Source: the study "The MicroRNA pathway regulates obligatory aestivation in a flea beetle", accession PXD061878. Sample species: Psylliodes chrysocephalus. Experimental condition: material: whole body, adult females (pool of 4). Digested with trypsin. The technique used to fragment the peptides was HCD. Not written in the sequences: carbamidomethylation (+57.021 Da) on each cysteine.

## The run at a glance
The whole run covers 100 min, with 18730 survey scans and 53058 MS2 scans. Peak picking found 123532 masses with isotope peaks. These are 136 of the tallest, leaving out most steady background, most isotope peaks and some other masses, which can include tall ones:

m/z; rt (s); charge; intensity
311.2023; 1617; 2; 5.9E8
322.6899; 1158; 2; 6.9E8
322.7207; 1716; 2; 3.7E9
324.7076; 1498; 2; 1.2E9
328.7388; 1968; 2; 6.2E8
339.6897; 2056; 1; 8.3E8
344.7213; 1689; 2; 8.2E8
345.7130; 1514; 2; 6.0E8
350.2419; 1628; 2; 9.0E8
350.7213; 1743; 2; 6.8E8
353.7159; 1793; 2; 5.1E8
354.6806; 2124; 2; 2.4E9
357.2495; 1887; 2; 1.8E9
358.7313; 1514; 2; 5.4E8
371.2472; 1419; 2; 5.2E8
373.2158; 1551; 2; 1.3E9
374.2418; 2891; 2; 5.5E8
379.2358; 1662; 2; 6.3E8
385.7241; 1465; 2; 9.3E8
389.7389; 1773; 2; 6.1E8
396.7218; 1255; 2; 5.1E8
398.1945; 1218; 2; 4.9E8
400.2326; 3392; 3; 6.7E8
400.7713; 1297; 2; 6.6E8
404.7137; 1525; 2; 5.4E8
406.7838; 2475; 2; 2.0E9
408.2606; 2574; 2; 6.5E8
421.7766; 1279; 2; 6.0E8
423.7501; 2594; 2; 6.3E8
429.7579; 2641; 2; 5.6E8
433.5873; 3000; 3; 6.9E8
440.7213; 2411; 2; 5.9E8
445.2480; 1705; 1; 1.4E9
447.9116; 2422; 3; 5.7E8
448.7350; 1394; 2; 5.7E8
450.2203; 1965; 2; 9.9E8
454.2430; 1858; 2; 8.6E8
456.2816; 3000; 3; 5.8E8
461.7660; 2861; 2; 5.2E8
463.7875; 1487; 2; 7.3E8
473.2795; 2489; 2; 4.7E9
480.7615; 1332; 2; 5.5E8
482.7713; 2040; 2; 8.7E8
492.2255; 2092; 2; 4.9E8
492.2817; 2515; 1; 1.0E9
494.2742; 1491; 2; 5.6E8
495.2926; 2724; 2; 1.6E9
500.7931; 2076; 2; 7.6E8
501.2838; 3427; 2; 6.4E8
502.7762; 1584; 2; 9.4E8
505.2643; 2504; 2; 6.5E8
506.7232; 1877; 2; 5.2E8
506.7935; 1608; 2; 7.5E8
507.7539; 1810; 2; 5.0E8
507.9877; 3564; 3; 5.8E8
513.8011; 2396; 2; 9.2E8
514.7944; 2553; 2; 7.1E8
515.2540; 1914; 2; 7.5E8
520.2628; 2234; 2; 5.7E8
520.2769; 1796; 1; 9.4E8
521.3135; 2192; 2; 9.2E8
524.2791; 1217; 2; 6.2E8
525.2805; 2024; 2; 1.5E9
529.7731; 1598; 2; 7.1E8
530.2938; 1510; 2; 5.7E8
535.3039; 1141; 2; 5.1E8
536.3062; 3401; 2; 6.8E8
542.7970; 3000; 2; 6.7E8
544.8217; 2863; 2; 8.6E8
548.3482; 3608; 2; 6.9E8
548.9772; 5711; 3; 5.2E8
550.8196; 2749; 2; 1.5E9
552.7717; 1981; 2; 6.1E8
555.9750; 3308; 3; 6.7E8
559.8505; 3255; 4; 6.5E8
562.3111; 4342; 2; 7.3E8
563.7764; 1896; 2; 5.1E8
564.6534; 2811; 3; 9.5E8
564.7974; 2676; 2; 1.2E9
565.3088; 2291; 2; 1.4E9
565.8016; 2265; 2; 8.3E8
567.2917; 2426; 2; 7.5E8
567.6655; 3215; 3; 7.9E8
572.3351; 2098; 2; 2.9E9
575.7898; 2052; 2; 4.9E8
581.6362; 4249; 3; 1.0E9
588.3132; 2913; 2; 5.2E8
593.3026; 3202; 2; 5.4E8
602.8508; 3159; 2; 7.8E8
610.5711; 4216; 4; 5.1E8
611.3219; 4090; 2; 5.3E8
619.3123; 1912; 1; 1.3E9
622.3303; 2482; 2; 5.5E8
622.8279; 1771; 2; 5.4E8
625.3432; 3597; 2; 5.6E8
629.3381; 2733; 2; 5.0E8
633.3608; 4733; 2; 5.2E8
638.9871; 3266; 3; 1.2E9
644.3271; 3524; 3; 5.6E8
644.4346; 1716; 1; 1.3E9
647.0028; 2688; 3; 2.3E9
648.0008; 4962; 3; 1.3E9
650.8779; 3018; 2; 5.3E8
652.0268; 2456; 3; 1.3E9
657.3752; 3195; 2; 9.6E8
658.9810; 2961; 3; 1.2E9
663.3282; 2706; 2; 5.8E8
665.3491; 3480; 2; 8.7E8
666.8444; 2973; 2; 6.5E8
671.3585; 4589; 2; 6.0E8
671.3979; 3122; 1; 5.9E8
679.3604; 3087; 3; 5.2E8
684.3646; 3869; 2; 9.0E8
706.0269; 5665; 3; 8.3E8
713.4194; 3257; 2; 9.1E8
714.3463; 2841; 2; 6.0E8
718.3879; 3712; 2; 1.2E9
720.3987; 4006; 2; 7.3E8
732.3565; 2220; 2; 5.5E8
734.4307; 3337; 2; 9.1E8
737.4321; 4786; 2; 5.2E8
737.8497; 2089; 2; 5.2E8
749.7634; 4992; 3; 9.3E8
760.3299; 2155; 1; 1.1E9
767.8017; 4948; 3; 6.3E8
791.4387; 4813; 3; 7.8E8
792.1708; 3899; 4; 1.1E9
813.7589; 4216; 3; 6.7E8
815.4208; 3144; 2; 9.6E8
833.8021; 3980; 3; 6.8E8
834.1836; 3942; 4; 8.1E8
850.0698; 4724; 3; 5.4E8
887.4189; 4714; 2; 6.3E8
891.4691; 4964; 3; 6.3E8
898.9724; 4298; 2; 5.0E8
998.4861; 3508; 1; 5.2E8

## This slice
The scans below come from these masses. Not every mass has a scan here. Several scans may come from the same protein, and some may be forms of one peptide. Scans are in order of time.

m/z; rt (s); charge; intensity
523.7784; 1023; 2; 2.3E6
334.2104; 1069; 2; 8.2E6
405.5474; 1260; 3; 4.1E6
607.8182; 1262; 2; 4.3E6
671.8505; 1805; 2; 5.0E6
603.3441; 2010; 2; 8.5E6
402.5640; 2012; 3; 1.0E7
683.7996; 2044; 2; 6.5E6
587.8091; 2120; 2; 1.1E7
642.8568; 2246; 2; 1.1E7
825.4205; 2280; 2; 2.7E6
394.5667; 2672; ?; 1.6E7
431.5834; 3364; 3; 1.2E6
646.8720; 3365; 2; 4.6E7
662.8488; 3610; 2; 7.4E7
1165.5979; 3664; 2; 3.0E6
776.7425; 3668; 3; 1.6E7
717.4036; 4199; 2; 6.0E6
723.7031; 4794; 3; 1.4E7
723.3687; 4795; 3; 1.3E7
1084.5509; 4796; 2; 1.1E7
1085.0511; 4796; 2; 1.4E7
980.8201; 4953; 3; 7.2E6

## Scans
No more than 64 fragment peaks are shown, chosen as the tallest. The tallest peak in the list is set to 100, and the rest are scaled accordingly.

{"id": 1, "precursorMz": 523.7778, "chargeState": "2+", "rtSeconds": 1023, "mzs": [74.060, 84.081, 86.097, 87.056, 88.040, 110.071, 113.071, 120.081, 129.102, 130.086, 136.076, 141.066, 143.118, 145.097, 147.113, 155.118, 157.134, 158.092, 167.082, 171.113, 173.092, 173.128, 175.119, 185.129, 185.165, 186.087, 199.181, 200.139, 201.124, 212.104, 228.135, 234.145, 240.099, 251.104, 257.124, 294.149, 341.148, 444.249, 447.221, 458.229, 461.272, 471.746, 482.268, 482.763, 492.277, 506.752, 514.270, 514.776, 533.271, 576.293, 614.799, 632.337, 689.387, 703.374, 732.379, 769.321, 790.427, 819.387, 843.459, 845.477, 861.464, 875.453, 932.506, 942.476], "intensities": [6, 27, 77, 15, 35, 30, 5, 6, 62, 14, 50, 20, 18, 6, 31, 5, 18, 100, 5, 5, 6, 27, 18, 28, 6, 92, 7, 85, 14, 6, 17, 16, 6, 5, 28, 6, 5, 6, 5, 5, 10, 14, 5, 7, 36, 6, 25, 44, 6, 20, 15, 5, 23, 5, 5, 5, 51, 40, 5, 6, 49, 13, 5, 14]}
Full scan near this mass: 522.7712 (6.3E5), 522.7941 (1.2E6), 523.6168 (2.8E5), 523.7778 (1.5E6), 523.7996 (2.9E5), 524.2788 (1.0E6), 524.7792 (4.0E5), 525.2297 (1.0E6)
Ion assignments: imm(T) = 74.06, imm(K-NH3) = 84.08, imm(L/I) = 86.10, a1 = 87.06, imm(D) = 88.04, y1-H2O = 129.10, y1-NH3 = 130.09, int AT-CO = 145.10, y1 = 147.11, a2 = 158.09, int AT = 173.09, b2 = 186.09, int QV-CO = 200.14, int QV = 228.14, y2 = 234.15, b3-NH3 = 240.10, b3 = 257.12, b4-NH3 = 341.15, y4-NH3 = 444.25, y4 = 461.27, precursor-H2O²⁺ = 514.78, y5 = 576.29, y6 = 689.39, y7 = 790.43, y8-H2O = 843.46, y8 = 861.46, y9 = 932.51
Proposed peptides:
1. NAATLDQVSK (0.99)
From: formyltetrahydrofolate dehydrogenase (PSYICH_LOCUS9566, A0A9P0CWH4)

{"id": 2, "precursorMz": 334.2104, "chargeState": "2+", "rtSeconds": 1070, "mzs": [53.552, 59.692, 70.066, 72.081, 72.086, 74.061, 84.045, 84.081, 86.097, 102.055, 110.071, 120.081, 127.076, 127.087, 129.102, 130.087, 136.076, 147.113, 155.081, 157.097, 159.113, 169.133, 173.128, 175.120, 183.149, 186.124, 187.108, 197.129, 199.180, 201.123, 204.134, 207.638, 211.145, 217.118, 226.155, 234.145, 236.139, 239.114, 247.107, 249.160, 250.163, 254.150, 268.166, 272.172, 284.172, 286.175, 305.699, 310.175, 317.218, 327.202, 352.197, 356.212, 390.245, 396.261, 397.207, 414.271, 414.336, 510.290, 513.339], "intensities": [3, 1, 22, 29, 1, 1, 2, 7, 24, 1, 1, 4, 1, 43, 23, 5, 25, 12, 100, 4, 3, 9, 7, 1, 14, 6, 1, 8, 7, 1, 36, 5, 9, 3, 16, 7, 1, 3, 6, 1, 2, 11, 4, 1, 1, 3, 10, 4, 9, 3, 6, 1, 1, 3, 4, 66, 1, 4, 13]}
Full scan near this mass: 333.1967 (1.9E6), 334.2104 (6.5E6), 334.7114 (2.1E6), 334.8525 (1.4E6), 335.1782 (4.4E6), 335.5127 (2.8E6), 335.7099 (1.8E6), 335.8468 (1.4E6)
Ion assignments: imm(P) = 70.07, imm(V) = 72.08, imm(K-NH3) = 84.08, imm(L/I) = 86.10, a2 = 127.09, y1-H2O = 129.10, y1-NH3 = 130.09, y1 = 147.11, b2 = 155.08, int PV-CO = 169.13, int PI-CO = 183.15, y2-H2O = 186.12, y2-NH3 = 187.11, int PV = 197.13, y2 = 204.13, y4²⁺ = 207.64, int PI = 211.15, a3 = 226.16, b3-H2O = 236.14, b3 = 254.15, int PIG = 268.17, y6²⁺ = 305.70, y3 = 317.22, y4-H2O = 396.26, y4 = 414.27, y5 = 513.34
Proposed peptides:
1. GPVPIGK (0.95)
From: formyltetrahydrofolate dehydrogenase (PSYICH_LOCUS9566, A0A9P0CWH4)

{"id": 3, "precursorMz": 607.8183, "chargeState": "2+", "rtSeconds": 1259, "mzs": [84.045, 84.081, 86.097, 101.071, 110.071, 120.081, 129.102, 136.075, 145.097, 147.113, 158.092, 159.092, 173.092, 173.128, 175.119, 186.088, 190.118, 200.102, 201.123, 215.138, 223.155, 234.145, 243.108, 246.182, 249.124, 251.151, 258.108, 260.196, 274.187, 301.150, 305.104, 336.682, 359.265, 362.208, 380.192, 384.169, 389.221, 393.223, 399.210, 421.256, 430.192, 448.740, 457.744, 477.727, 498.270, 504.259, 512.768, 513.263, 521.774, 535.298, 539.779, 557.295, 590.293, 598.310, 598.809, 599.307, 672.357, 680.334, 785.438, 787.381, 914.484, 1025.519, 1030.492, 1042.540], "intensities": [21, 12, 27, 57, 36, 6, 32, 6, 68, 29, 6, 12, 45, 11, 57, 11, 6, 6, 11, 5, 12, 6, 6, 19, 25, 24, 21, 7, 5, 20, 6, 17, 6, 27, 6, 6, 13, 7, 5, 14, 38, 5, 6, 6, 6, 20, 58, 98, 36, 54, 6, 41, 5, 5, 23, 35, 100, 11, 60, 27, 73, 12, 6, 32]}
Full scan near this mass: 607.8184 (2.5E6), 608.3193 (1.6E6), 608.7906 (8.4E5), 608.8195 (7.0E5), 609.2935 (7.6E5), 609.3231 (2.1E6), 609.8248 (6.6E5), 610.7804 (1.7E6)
Ion assignments: imm(E-H2O) = 84.05, imm(L/I) = 86.10, imm(Q) = 101.07, imm(H) = 110.07, imm(F) = 120.08, a2 = 145.10, y1-NH3 = 158.09, b2 = 173.09, y1 = 175.12, int AQ = 200.10, int LH-CO = 223.16, int LH = 251.15, int QE = 258.11, y2 = 274.19, b3 = 301.15, y5²⁺ = 336.68, int ELH = 380.19, y6²⁺ = 393.22, y3 = 421.26, b4 = 430.19, y7-H2O²⁺ = 448.74, y7²⁺ = 457.74, y8-H2O²⁺ = 512.77, y8-NH3²⁺ = 513.26, y8²⁺ = 521.77, y4 = 535.30, y9²⁺ = 557.30, precursor-H2O²⁺ = 598.81, precursor-NH3²⁺ = 599.31, y5 = 672.36, b6 = 680.33, y6 = 785.44, y7 = 914.48, y8-NH3 = 1025.52, y8 = 1042.54
Proposed peptides:
1. TAQELHNFVR (0.99)
From: formyltetrahydrofolate dehydrogenase (PSYICH_LOCUS9566, A0A9P0CWH4)

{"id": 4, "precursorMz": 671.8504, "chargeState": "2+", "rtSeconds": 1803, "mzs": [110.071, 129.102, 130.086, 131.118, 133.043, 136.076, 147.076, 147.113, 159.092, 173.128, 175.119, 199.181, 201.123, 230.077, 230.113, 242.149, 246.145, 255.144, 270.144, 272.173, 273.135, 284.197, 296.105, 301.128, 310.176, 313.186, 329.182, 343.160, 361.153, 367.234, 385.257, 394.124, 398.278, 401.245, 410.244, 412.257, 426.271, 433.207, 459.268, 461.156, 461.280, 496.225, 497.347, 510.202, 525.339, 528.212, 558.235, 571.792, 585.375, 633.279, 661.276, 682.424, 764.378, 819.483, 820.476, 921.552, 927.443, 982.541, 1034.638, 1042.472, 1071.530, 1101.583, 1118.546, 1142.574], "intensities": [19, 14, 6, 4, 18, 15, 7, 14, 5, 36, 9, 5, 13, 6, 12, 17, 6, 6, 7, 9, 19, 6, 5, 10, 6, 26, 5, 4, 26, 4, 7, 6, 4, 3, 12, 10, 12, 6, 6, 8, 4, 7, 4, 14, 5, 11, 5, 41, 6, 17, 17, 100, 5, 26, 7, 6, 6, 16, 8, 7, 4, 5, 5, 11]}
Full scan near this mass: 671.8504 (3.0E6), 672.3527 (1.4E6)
Ion assignments: imm(H) = 110.07, imm(C(cam)) = 133.04, imm(Y) = 136.08, a2 = 173.13, y1 = 175.12, b2 = 201.12, y2-NH3 = 255.14, y2 = 272.17, int YH-CO = 273.14, int YH = 301.13, b3 = 361.15, y3 = 385.26, y7-H2O²⁺ = 401.25, y7²⁺ = 410.24, int CYH = 461.16, y9²⁺ = 571.79, y5 = 585.38, a5 = 633.28, b5 = 661.28, y6 = 682.42, y7 = 819.48, y8 = 982.54, b9 = 1071.53, y9 = 1142.57
Proposed peptides:
1. SICYHPSILPR (0.99)
From: formyltetrahydrofolate dehydrogenase (PSYICH_LOCUS9566, A0A9P0CWH4)

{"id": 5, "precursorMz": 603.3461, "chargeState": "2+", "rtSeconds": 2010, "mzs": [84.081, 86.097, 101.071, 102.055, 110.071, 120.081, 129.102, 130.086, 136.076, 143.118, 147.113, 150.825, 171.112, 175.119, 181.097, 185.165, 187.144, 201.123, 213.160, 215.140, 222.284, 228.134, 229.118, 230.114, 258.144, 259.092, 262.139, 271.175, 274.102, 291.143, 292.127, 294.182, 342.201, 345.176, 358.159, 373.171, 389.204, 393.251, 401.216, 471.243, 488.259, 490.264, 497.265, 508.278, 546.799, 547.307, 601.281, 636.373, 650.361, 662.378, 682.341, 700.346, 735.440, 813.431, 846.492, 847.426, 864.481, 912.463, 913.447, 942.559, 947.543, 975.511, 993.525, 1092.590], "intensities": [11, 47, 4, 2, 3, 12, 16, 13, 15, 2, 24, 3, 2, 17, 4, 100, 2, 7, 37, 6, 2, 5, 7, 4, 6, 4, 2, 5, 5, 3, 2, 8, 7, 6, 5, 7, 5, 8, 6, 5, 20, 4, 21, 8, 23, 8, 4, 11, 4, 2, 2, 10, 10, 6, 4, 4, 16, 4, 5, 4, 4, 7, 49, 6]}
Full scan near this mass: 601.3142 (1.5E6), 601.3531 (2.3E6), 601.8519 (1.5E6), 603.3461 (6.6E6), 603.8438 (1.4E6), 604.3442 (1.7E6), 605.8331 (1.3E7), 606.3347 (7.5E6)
Ion assignments: imm(K-NH3) = 84.08, imm(L/I) = 86.10, imm(E) = 102.06, imm(F) = 120.08, y1-H2O = 129.10, y1-NH3 = 130.09, y1 = 147.11, a2 = 185.17, int VE-CO = 201.12, b2 = 213.16, int VE = 229.12, int EE = 259.09, y2 = 294.18, b3 = 342.20, int VEE = 358.16, y3 = 393.25, b4 = 471.24, y8-H2O²⁺ = 488.26, y4-H2O = 490.26, y8²⁺ = 497.27, y4 = 508.28, y9²⁺ = 546.80, y5 = 636.37, y6 = 735.44, b7 = 813.43, y7 = 864.48, y8-H2O = 975.51, y8 = 993.53, y9 = 1092.59
Proposed peptides:
1. LVEEVKDVFK (0.90)
From: formyltetrahydrofolate dehydrogenase (PSYICH_LOCUS9566, A0A9P0CWH4)

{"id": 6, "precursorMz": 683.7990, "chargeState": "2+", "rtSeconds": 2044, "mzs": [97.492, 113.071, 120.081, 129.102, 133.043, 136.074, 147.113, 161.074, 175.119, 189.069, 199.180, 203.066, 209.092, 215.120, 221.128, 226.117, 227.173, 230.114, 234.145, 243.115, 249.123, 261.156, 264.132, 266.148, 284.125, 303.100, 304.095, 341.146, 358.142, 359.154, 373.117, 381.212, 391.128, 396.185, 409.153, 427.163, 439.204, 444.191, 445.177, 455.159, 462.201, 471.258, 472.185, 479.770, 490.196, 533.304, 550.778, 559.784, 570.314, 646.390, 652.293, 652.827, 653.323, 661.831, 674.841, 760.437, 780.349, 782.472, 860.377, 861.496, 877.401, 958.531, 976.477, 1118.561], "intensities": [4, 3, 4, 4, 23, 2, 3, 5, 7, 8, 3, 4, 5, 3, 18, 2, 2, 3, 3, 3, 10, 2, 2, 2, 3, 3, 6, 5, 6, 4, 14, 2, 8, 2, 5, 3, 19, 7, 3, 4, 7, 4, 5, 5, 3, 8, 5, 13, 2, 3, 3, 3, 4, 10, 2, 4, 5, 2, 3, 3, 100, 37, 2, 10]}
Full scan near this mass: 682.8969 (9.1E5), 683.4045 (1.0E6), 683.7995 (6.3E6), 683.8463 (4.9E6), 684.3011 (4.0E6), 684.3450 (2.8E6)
Ion assignments: imm(C(cam)) = 133.04, a2 = 161.07, y1 = 175.12, b2 = 189.07, int DS = 203.07, int PGA = 226.12, b3 = 304.10, b4-H2O = 373.12, b4 = 391.13, y8²⁺ = 439.20, a5 = 462.20, b5-H2O = 472.19, b5 = 490.20, y5 = 652.29, y7 = 780.35, y8-NH3 = 860.38, y8 = 877.40, y9 = 976.48
Proposed peptides:
1. GMDSVPGASCVMR (0.99)
From: formyltetrahydrofolate dehydrogenase (PSYICH_LOCUS9566, A0A9P0CWH4)

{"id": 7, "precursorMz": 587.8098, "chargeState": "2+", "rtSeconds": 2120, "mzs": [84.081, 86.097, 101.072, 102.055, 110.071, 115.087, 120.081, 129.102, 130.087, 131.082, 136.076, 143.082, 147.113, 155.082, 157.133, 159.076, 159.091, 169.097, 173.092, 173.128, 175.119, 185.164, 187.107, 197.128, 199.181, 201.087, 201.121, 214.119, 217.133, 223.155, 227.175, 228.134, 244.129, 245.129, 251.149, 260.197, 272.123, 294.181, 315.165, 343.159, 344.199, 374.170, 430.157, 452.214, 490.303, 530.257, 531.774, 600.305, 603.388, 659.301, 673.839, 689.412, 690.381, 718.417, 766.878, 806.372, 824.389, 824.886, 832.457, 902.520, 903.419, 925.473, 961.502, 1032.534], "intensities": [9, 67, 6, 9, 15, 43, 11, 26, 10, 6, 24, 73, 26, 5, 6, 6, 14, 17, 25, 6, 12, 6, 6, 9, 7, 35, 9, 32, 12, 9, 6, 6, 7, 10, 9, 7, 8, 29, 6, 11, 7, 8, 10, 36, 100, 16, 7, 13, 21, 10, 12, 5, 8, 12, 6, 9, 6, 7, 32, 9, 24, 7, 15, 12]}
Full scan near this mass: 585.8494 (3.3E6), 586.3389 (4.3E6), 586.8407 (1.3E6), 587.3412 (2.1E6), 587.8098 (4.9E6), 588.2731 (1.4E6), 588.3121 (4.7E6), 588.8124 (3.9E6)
Ion assignments: imm(K-NH3) = 84.08, imm(L/I) = 86.10, imm(E) = 102.06, a2 = 115.09, imm(F) = 120.08, y1-H2O = 129.10, y1-NH3 = 130.09, b2 = 143.08, y1 = 147.11, int AE-CO = 173.09, int PV = 197.13, int AE = 201.09, b3 = 214.12, y2 = 294.18, a4 = 315.17, b4 = 343.16, int PVF = 344.20, int AEND = 430.16, y4 = 490.30, y5 = 603.39, y6 = 718.42, y7 = 832.46, y8 = 961.50, y9 = 1032.53
Proposed peptides:
1. AAAENDIPVFK (0.99)
From: formyltetrahydrofolate dehydrogenase (PSYICH_LOCUS9566, A0A9P0CWH4)
Further peaks fit a co-eluting peptide: DGVPFEPEER (2+, m/z 587.77): y1 = 175.12, b3 = 272.12, y4 = 530.26, y5 = 659.30, y6 = 806.37, y7 = 903.42

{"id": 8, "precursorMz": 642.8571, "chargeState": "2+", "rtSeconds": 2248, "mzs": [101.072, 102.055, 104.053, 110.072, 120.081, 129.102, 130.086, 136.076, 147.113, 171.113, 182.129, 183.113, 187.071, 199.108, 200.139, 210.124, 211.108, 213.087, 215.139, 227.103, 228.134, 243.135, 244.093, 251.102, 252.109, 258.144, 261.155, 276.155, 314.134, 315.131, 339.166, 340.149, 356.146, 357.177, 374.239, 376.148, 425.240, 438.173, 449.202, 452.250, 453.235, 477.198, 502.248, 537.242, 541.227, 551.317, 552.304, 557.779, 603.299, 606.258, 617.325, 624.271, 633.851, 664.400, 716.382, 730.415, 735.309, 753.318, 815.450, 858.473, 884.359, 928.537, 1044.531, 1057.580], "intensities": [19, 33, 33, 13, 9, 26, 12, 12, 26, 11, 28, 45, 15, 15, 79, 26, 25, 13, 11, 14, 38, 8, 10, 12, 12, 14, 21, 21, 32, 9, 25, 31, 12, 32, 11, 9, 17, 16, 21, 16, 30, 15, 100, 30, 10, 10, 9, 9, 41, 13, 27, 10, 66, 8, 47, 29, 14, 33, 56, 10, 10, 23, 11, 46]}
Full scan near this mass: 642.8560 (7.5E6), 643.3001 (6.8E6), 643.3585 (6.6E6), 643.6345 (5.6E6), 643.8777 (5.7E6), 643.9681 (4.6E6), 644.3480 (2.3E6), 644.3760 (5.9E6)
Ion assignments: a1 = 101.07, imm(E) = 102.06, y1-H2O = 129.10, y1-NH3 = 130.09, y1 = 147.11, int TP-CO = 171.11, int TP = 199.11, a2 = 200.14, b2-H2O = 210.12, b2-NH3 = 211.11, int LT = 215.14, int PE = 227.10, b2 = 228.13, int EI = 243.14, y2-H2O = 258.14, y2 = 276.16, b3-H2O = 339.17, b3-NH3 = 340.15, int PEE = 356.15, b3 = 357.18, b4-H2O = 452.25, b4-NH3 = 453.24, y4 = 502.25, b5-H2O = 551.32, b5-NH3 = 552.30, y5 = 603.30, precursor-H2O²⁺ = 633.85, b6-H2O = 664.40, y6 = 716.38, y7 = 815.45, y8 = 928.54, y9 = 1057.58
Proposed peptides:
1. QVEIVLTPEEK (0.99)
From: formyltetrahydrofolate dehydrogenase (PSYICH_LOCUS9566, A0A9P0CWH4)
Further peaks fit a co-eluting peptide: HNDAVSEMGEQIDQLNK (3+, m/z 643.30): b2 = 252.11, y2 = 261.16, y3 = 374.24, b4 = 438.17, b5 = 537.24, y5 = 617.33, b6 = 624.27, b7 = 753.32, y7 = 858.47, b8 = 884.36, y9 = 1044.53

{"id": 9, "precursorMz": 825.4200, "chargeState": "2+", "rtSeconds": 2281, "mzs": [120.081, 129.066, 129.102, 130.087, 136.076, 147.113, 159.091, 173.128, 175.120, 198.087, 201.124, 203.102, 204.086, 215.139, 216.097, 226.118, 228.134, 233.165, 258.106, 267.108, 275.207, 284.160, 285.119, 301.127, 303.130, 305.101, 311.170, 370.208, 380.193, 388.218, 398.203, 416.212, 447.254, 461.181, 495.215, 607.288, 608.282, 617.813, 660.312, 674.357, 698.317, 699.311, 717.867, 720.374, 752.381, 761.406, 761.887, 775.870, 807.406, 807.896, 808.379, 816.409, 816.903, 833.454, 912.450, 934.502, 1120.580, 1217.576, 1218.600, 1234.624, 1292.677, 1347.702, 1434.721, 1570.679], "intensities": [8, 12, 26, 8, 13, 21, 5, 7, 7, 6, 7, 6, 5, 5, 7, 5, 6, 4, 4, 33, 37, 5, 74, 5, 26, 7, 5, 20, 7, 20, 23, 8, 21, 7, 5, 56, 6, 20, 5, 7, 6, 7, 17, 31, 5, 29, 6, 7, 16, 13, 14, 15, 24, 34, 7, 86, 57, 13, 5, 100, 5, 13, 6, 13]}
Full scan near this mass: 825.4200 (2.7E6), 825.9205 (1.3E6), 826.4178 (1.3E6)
Ion assignments: b2 = 129.07, y1-H2O = 129.10, y1-NH3 = 130.09, y1 = 147.11, imm(W) = 159.09, int SI-CO = 173.13, b3-H2O = 198.09, int SI = 201.12, int TL = 215.14, b3 = 216.10, int IN = 228.13, y2 = 275.21, b4-H2O = 285.12, int NW = 301.13, b4 = 303.13, a5 = 388.22, b5-H2O = 398.20, b5 = 416.21, y4 = 447.25, int CGDK = 461.18, y5 = 607.29, y10²⁺ = 617.81, y11²⁺ = 674.36, b7-H2O = 698.32, b7-NH3 = 699.31, y12²⁺ = 717.87, y6 = 720.37, precursor-H2O²⁺ = 816.41, precursor-NH3²⁺ = 816.90, y7 = 833.45, b9-H2O = 912.45, y8 = 934.50, y9 = 1120.58, y10 = 1234.62, y11 = 1347.70
Proposed peptides:
1. GASSINWTLICGDKK (0.99)
From: formyltetrahydrofolate dehydrogenase (PSYICH_LOCUS9566, A0A9P0CWH4)

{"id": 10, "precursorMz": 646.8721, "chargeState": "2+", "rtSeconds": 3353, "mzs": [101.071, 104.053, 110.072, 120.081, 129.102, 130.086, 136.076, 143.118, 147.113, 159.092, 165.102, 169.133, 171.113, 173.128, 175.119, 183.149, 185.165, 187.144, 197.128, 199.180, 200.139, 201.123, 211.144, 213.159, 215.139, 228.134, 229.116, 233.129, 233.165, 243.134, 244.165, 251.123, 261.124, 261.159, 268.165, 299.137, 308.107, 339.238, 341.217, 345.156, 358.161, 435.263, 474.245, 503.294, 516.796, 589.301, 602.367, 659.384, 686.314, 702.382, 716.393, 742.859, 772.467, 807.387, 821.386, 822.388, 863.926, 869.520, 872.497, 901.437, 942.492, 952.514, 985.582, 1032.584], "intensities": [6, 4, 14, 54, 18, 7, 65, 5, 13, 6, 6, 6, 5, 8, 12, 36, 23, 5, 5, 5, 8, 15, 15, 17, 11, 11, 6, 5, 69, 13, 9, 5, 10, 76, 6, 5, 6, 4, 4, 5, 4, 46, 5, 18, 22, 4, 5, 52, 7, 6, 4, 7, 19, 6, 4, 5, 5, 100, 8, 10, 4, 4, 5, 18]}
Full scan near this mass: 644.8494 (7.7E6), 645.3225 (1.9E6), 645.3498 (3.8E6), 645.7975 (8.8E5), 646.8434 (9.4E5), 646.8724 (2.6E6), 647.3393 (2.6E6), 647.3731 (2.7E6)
Ion assignments: imm(F) = 120.08, imm(Y) = 136.08, int IG-CO = 143.12, int IG = 171.11, y1 = 175.12, int PI-CO = 183.15, int PI = 211.14, int YP-CO = 233.13, a2 = 233.17, int YP = 261.12, b2 = 261.16, int PIG = 268.17, y9²⁺ = 435.26, y5 = 503.29, y10²⁺ = 516.80, y6 = 602.37, y7 = 659.38, y8 = 772.47, y9 = 869.52, y10 = 1032.58
Proposed peptides:
1. FLYPIGVSAVAR (0.99)
From: formyltetrahydrofolate dehydrogenase (PSYICH_LOCUS9566, A0A9P0CWH4)

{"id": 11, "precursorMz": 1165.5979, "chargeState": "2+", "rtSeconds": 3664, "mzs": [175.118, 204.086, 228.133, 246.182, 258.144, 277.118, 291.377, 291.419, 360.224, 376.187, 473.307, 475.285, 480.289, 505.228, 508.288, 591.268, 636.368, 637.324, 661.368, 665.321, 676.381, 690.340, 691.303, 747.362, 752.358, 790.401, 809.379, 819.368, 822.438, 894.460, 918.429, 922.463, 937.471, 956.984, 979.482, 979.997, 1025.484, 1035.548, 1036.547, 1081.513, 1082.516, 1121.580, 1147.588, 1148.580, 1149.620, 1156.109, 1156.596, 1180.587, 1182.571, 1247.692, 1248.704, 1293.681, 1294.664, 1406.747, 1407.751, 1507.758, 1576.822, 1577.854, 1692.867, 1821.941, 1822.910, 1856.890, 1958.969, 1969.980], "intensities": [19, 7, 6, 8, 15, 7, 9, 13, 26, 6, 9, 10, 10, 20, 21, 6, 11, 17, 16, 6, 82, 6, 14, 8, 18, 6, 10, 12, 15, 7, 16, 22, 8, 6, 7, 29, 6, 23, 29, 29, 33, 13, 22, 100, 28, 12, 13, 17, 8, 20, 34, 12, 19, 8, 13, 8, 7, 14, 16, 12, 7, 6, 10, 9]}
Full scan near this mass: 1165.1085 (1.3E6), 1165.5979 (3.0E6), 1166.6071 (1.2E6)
Ion assignments: y2 = 246.18, b3 = 258.14, y3 = 360.22, y4 = 473.31, a5 = 480.29, b5 = 508.29, y5 = 636.37, b6 = 637.32, b7 = 752.36, b8 = 809.38, y7 = 822.44, b9 = 922.46, y8 = 937.47, y18²⁺ = 979.48, b10 = 1035.55, b10 M+1 = 1036.55, y10 = 1081.51, y10 M+1 = 1082.52, precursor-NH3²⁺ = 1156.11, y11 = 1180.59, b12 = 1247.69, b12 M+1 = 1248.70, y12 = 1293.68, y13 = 1406.75, y13 M+1 = 1407.75, b17 = 1692.87
Proposed peptides:
1. SGIIHEDGLLLVGSDGEYINVK with an M+2 precursor (0.90)
From: formyltetrahydrofolate dehydrogenase (PSYICH_LOCUS9566, A0A9P0CWH4)

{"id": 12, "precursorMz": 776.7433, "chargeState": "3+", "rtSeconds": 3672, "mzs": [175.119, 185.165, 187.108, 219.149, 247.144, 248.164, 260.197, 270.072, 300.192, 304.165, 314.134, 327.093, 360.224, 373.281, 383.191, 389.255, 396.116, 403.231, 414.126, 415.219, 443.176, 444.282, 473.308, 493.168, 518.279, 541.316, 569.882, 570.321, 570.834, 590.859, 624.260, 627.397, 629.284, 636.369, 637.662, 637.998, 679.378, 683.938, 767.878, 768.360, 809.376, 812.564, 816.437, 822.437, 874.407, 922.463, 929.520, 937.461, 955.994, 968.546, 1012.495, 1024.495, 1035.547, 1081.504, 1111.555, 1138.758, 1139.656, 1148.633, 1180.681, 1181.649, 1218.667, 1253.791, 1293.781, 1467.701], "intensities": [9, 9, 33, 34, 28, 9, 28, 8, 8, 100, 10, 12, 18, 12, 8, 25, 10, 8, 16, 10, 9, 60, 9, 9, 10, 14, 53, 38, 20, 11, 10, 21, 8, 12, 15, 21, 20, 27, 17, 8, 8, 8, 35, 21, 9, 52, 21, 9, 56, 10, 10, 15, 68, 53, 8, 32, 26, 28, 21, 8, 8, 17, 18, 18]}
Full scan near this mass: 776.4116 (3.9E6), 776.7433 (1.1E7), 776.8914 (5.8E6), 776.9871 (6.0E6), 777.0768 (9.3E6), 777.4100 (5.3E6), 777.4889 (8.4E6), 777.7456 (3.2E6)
Ion assignments: y3 = 360.22, y4 = 473.31, b10²⁺ = 518.28, y5 = 636.37, b8 = 809.38, y7 = 822.44, b9 = 922.46, y8 = 937.46, y9 = 1024.50, b10 = 1035.55, b11 = 1148.63
Proposed peptides:
1. SGIIHEDGLLLVGSDGEYINVK (0.99)
From: formyltetrahydrofolate dehydrogenase (PSYICH_LOCUS9566, A0A9P0CWH4)

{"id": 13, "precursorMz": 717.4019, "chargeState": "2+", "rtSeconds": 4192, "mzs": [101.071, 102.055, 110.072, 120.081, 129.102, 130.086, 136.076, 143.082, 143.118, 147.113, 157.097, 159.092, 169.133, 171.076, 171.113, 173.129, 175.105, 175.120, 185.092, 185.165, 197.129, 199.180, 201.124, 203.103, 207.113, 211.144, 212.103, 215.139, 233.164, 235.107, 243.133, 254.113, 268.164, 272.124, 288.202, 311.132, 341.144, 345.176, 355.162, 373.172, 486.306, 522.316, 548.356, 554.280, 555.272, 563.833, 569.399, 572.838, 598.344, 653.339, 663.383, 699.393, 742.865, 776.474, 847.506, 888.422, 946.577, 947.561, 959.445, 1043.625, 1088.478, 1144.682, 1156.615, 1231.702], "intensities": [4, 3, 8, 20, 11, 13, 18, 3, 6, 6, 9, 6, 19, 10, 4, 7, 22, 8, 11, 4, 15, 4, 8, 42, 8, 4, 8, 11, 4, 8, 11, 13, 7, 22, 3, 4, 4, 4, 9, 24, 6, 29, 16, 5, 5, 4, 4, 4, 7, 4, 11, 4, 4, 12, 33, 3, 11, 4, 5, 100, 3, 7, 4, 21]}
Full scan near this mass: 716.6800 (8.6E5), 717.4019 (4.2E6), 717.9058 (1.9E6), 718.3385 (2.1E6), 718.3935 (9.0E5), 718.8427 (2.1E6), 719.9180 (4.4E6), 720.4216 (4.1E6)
Ion assignments: imm(F) = 120.08, int VA-CO = 143.12, int PV-CO = 169.13, int VA = 171.11, a2 = 175.11, y1 = 175.12, b2-H2O = 185.09, int PV = 197.13, b2 = 203.10, int PVA = 268.16, b3-H2O = 272.12, y2 = 288.20, b4-H2O = 373.17, y9²⁺ = 522.32, y4 = 548.36, y10-H2O²⁺ = 563.83, y10²⁺ = 572.84, y5 = 663.38, y6 = 776.47, y7 = 847.51, y8 = 946.58, y9 = 1043.63, y10 = 1144.68, y11 = 1231.70
Proposed peptides:
1. TTSTPVALDFLIR (0.99)
From: Nudix hydrolase domain-containing protein (PSYICH_LOCUS15711, A0A9P0DF76)

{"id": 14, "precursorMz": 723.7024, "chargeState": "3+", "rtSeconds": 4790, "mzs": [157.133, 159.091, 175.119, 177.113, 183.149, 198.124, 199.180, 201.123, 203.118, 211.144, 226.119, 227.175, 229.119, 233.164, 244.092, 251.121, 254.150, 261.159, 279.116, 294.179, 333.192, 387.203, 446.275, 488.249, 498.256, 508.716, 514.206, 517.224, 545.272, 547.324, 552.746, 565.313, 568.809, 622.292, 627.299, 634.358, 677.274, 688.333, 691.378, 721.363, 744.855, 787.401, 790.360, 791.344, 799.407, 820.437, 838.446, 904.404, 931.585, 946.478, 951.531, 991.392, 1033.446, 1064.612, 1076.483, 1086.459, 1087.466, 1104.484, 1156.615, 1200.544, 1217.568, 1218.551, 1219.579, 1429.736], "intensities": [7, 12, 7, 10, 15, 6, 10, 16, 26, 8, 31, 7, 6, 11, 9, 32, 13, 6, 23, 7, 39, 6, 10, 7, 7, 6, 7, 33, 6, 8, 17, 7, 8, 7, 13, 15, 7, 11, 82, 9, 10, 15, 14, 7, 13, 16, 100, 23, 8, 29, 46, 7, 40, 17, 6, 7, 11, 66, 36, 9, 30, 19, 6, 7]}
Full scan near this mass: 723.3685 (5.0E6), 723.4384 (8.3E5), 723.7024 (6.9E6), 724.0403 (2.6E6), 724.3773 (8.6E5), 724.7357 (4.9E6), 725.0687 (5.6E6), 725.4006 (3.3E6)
Ion assignments: imm(W) = 159.09, a2 = 183.15, int LL-CO = 199.18, b2 = 211.14, int LL = 227.18, int LF-CO = 233.16, int NE = 244.09, int LF = 261.16, y2 = 333.19, y3 = 446.28, int STLW = 488.25, b5 = 498.26, y4 = 547.32, b6 = 627.30, y5 = 634.36, int PGTEEY = 677.27, y6 = 691.38, b7 = 790.36, y7-H2O = 820.44, y7 = 838.45, b8 = 904.40, y8 = 951.53, b9 = 1033.45, y9 = 1064.61, a10 = 1076.48, b10-NH3 = 1087.47, b10 = 1104.48, b11-NH3 = 1200.54, b11 = 1217.57
Proposed peptides:
1. LPGTEEYNEALLFGSTLWK with an M+1 precursor (0.98)
From: formyltetrahydrofolate dehydrogenase (PSYICH_LOCUS9566, A0A9P0CWH4)

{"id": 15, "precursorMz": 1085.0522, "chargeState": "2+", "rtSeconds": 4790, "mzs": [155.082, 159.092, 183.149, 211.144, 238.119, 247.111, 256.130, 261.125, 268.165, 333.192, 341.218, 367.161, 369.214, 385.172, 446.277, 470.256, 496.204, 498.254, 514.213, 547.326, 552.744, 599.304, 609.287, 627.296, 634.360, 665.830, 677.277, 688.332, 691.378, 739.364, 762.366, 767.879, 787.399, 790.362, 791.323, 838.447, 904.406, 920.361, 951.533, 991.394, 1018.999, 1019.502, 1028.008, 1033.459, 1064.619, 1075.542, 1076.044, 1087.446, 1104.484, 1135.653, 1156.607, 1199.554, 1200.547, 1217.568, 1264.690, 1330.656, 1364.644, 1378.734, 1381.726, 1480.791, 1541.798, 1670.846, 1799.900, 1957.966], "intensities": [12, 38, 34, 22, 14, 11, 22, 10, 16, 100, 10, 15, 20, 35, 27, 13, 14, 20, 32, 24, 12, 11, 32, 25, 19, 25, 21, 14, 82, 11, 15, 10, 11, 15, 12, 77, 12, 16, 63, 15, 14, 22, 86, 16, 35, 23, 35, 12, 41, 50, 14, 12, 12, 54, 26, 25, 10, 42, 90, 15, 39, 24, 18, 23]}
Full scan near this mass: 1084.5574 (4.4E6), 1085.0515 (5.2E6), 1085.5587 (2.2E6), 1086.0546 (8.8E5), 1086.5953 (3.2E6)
Ion assignments: int PG = 155.08, imm(W) = 159.09, a2 = 183.15, b2 = 211.14, int PGT-H2O = 238.12, int PGT = 256.13, b3 = 268.17, y2 = 333.19, a4 = 341.22, b4 = 369.21, int PGTE = 385.17, y3 = 446.28, b5 = 498.25, int PGTEE = 514.21, y4 = 547.33, a6 = 599.30, b6-H2O = 609.29, b6 = 627.30, y5 = 634.36, int PGTEEY = 677.28, y6 = 691.38, a7 = 762.37, b7 = 790.36, y7 = 838.45, b8 = 904.41, y8 = 951.53, y18-H2O²⁺ = 1019.00, y18-NH3²⁺ = 1019.50, y18²⁺ = 1028.01, b9 = 1033.46, y9 = 1064.62, precursor-H2O²⁺ = 1075.54, precursor-NH3²⁺ = 1076.04, b10-NH3 = 1087.45, b10 = 1104.48, y10 = 1135.65, b11-H2O = 1199.55, b11-NH3 = 1200.55, b11 = 1217.57, y11 = 1264.69, b12 = 1330.66, y12 = 1378.73, y13 = 1541.80, y14 = 1670.85, y15 = 1799.90, y17 = 1957.97
Proposed peptides:
1. LPGTEEYNEALLFGSTLWK with an M+1 precursor (0.99)
From: formyltetrahydrofolate dehydrogenase (PSYICH_LOCUS9566, A0A9P0CWH4)

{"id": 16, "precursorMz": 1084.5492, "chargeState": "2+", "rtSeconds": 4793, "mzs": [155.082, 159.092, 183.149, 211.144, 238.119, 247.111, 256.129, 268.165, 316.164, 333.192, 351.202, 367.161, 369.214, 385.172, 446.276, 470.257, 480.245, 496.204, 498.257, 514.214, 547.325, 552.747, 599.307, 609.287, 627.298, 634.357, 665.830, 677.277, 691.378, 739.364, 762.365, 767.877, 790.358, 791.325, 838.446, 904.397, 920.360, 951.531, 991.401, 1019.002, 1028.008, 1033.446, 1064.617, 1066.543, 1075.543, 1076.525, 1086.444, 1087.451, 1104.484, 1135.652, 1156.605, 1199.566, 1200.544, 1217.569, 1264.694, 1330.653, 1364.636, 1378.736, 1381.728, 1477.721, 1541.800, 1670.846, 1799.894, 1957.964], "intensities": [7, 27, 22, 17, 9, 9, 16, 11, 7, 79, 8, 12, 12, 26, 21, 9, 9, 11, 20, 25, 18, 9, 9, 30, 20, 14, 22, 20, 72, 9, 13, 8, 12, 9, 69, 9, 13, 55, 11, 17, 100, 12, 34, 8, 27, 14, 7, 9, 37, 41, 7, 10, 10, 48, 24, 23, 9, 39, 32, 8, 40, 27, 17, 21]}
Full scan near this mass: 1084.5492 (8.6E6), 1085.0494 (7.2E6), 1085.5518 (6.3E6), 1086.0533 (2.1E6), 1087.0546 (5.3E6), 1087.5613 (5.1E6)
Ion assignments: int PG = 155.08, imm(W) = 159.09, a2 = 183.15, b2 = 211.14, int PGT-H2O = 238.12, int PGT = 256.13, b3 = 268.17, y2-NH3 = 316.16, y2 = 333.19, b4-H2O = 351.20, b4 = 369.21, int PGTE = 385.17, y3 = 446.28, b5-H2O = 480.25, b5 = 498.26, int PGTEE = 514.21, y4 = 547.33, a6 = 599.31, b6-H2O = 609.29, b6 = 627.30, y5 = 634.36, int PGTEEY = 677.28, y6 = 691.38, a7 = 762.37, b7 = 790.36, y7 = 838.45, b8 = 904.40, y8 = 951.53, y18-H2O²⁺ = 1019.00, y18²⁺ = 1028.01, b9 = 1033.45, y9 = 1064.62, precursor-H2O²⁺ = 1075.54, b10-NH3 = 1087.45, b10 = 1104.48, y10 = 1135.65, b11-H2O = 1199.57, b11-NH3 = 1200.54, b11 = 1217.57, y11 = 1264.69, b12 = 1330.65, y12 = 1378.74, b13 = 1477.72, y13 = 1541.80, y14 = 1670.85, y15 = 1799.89, y17 = 1957.96
Proposed peptides:
1. LPGTEEYNEALLFGSTLWK (0.99)
From: formyltetrahydrofolate dehydrogenase (PSYICH_LOCUS9566, A0A9P0CWH4)

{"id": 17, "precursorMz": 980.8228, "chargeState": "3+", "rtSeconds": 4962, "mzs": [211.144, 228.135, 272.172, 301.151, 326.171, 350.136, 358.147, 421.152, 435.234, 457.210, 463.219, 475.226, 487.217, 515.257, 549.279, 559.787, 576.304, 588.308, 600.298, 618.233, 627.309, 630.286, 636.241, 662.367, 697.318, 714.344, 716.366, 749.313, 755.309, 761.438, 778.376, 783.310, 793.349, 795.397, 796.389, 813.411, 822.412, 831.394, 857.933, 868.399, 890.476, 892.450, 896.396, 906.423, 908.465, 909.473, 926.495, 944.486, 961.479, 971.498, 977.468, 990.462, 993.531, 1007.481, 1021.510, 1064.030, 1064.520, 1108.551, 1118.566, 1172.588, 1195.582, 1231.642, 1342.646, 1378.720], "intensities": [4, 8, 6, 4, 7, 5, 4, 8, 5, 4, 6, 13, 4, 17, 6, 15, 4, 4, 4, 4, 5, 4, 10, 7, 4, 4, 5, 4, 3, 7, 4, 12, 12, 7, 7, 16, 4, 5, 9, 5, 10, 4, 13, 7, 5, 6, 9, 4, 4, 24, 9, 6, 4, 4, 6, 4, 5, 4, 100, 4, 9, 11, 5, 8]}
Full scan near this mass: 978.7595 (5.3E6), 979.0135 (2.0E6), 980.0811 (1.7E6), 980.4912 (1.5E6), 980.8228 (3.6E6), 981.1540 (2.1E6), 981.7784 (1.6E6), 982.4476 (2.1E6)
Ion assignments: int LP = 211.14, int LN = 228.14, y2 = 272.17, b3 = 301.15, int PYC = 421.15, y3 = 435.23, int PMEV = 457.21, b5 = 487.22, y4 = 549.28, y9²⁺ = 559.79, b6 = 600.30, int PYCSQ = 636.24, y5 = 662.37, b7-NH3 = 697.32, b7 = 714.34, y6 = 761.44, int PYCSQF = 783.31, b8-H2O = 795.40, b8-NH3 = 796.39, b8 = 813.41, y7 = 890.48, b9-NH3 = 909.47, b9 = 926.50, y16²⁺ = 1007.48, y8 = 1021.51, y17²⁺ = 1064.03, y9 = 1118.57, y10 = 1231.64, y11 = 1378.72
Proposed peptides:
1. SVNADLNVLPYCSQFIPMEVINYPR with an M+1 precursor (0.99)
From: formyltetrahydrofolate dehydrogenase (PSYICH_LOCUS9566, A0A9P0CWH4)

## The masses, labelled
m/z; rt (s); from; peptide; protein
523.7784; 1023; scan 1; NAATLDQVSK; formyltetrahydrofolate dehydrogenase (A0A9P0CWH4)
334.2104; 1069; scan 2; GPVPIGK; formyltetrahydrofolate dehydrogenase (A0A9P0CWH4)
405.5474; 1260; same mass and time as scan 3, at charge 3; TAQELHNFVR; formyltetrahydrofolate dehydrogenase (A0A9P0CWH4)
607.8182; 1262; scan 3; TAQELHNFVR; formyltetrahydrofolate dehydrogenase (A0A9P0CWH4)
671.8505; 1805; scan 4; SICYHPSILPR; formyltetrahydrofolate dehydrogenase (A0A9P0CWH4)
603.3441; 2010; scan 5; LVEEVKDVFK; formyltetrahydrofolate dehydrogenase (A0A9P0CWH4)
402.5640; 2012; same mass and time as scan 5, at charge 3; LVEEVKDVFK; formyltetrahydrofolate dehydrogenase (A0A9P0CWH4)
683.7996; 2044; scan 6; GMDSVPGASCVMR; formyltetrahydrofolate dehydrogenase (A0A9P0CWH4)
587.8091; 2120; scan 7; AAAENDIPVFK; formyltetrahydrofolate dehydrogenase (A0A9P0CWH4)
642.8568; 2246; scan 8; QVEIVLTPEEK; formyltetrahydrofolate dehydrogenase (A0A9P0CWH4)
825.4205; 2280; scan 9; GASSINWTLICGDKK; formyltetrahydrofolate dehydrogenase (A0A9P0CWH4)
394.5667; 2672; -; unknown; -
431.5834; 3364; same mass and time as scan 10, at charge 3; FLYPIGVSAVAR; formyltetrahydrofolate dehydrogenase (A0A9P0CWH4)
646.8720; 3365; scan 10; FLYPIGVSAVAR; formyltetrahydrofolate dehydrogenase (A0A9P0CWH4)
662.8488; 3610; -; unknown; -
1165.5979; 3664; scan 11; SGIIHEDGLLLVGSDGEYINVK with an M+2 precursor; formyltetrahydrofolate dehydrogenase (A0A9P0CWH4)
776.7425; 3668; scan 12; SGIIHEDGLLLVGSDGEYINVK; formyltetrahydrofolate dehydrogenase (A0A9P0CWH4)
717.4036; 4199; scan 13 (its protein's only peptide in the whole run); TTSTPVALDFLIR; Nudix hydrolase domain-containing protein (A0A9P0DF76) (rests on one peptide)
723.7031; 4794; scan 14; LPGTEEYNEALLFGSTLWK with an M+1 precursor; formyltetrahydrofolate dehydrogenase (A0A9P0CWH4)
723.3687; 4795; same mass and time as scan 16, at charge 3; LPGTEEYNEALLFGSTLWK; formyltetrahydrofolate dehydrogenase (A0A9P0CWH4)
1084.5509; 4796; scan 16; LPGTEEYNEALLFGSTLWK; formyltetrahydrofolate dehydrogenase (A0A9P0CWH4)
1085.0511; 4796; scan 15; LPGTEEYNEALLFGSTLWK with an M+1 precursor; formyltetrahydrofolate dehydrogenase (A0A9P0CWH4)
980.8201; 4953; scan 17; SVNADLNVLPYCSQFIPMEVINYPR with an M+1 precursor; formyltetrahydrofolate dehydrogenase (A0A9P0CWH4)

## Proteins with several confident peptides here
- Scans 1, 2, 3, 4, 5, 6, 7, 8, 9, 10, 11, 12, 14, 15, 16 and 17: 13 peptides of formyltetrahydrofolate dehydrogenase (PSYICH_LOCUS9566, A0A9P0CWH4). These scans cover residues 119-129, 149-173, 176-186, 189-203, 241-252, 291-339, 348-369, 379-399 and 436-445 of its 539 residues.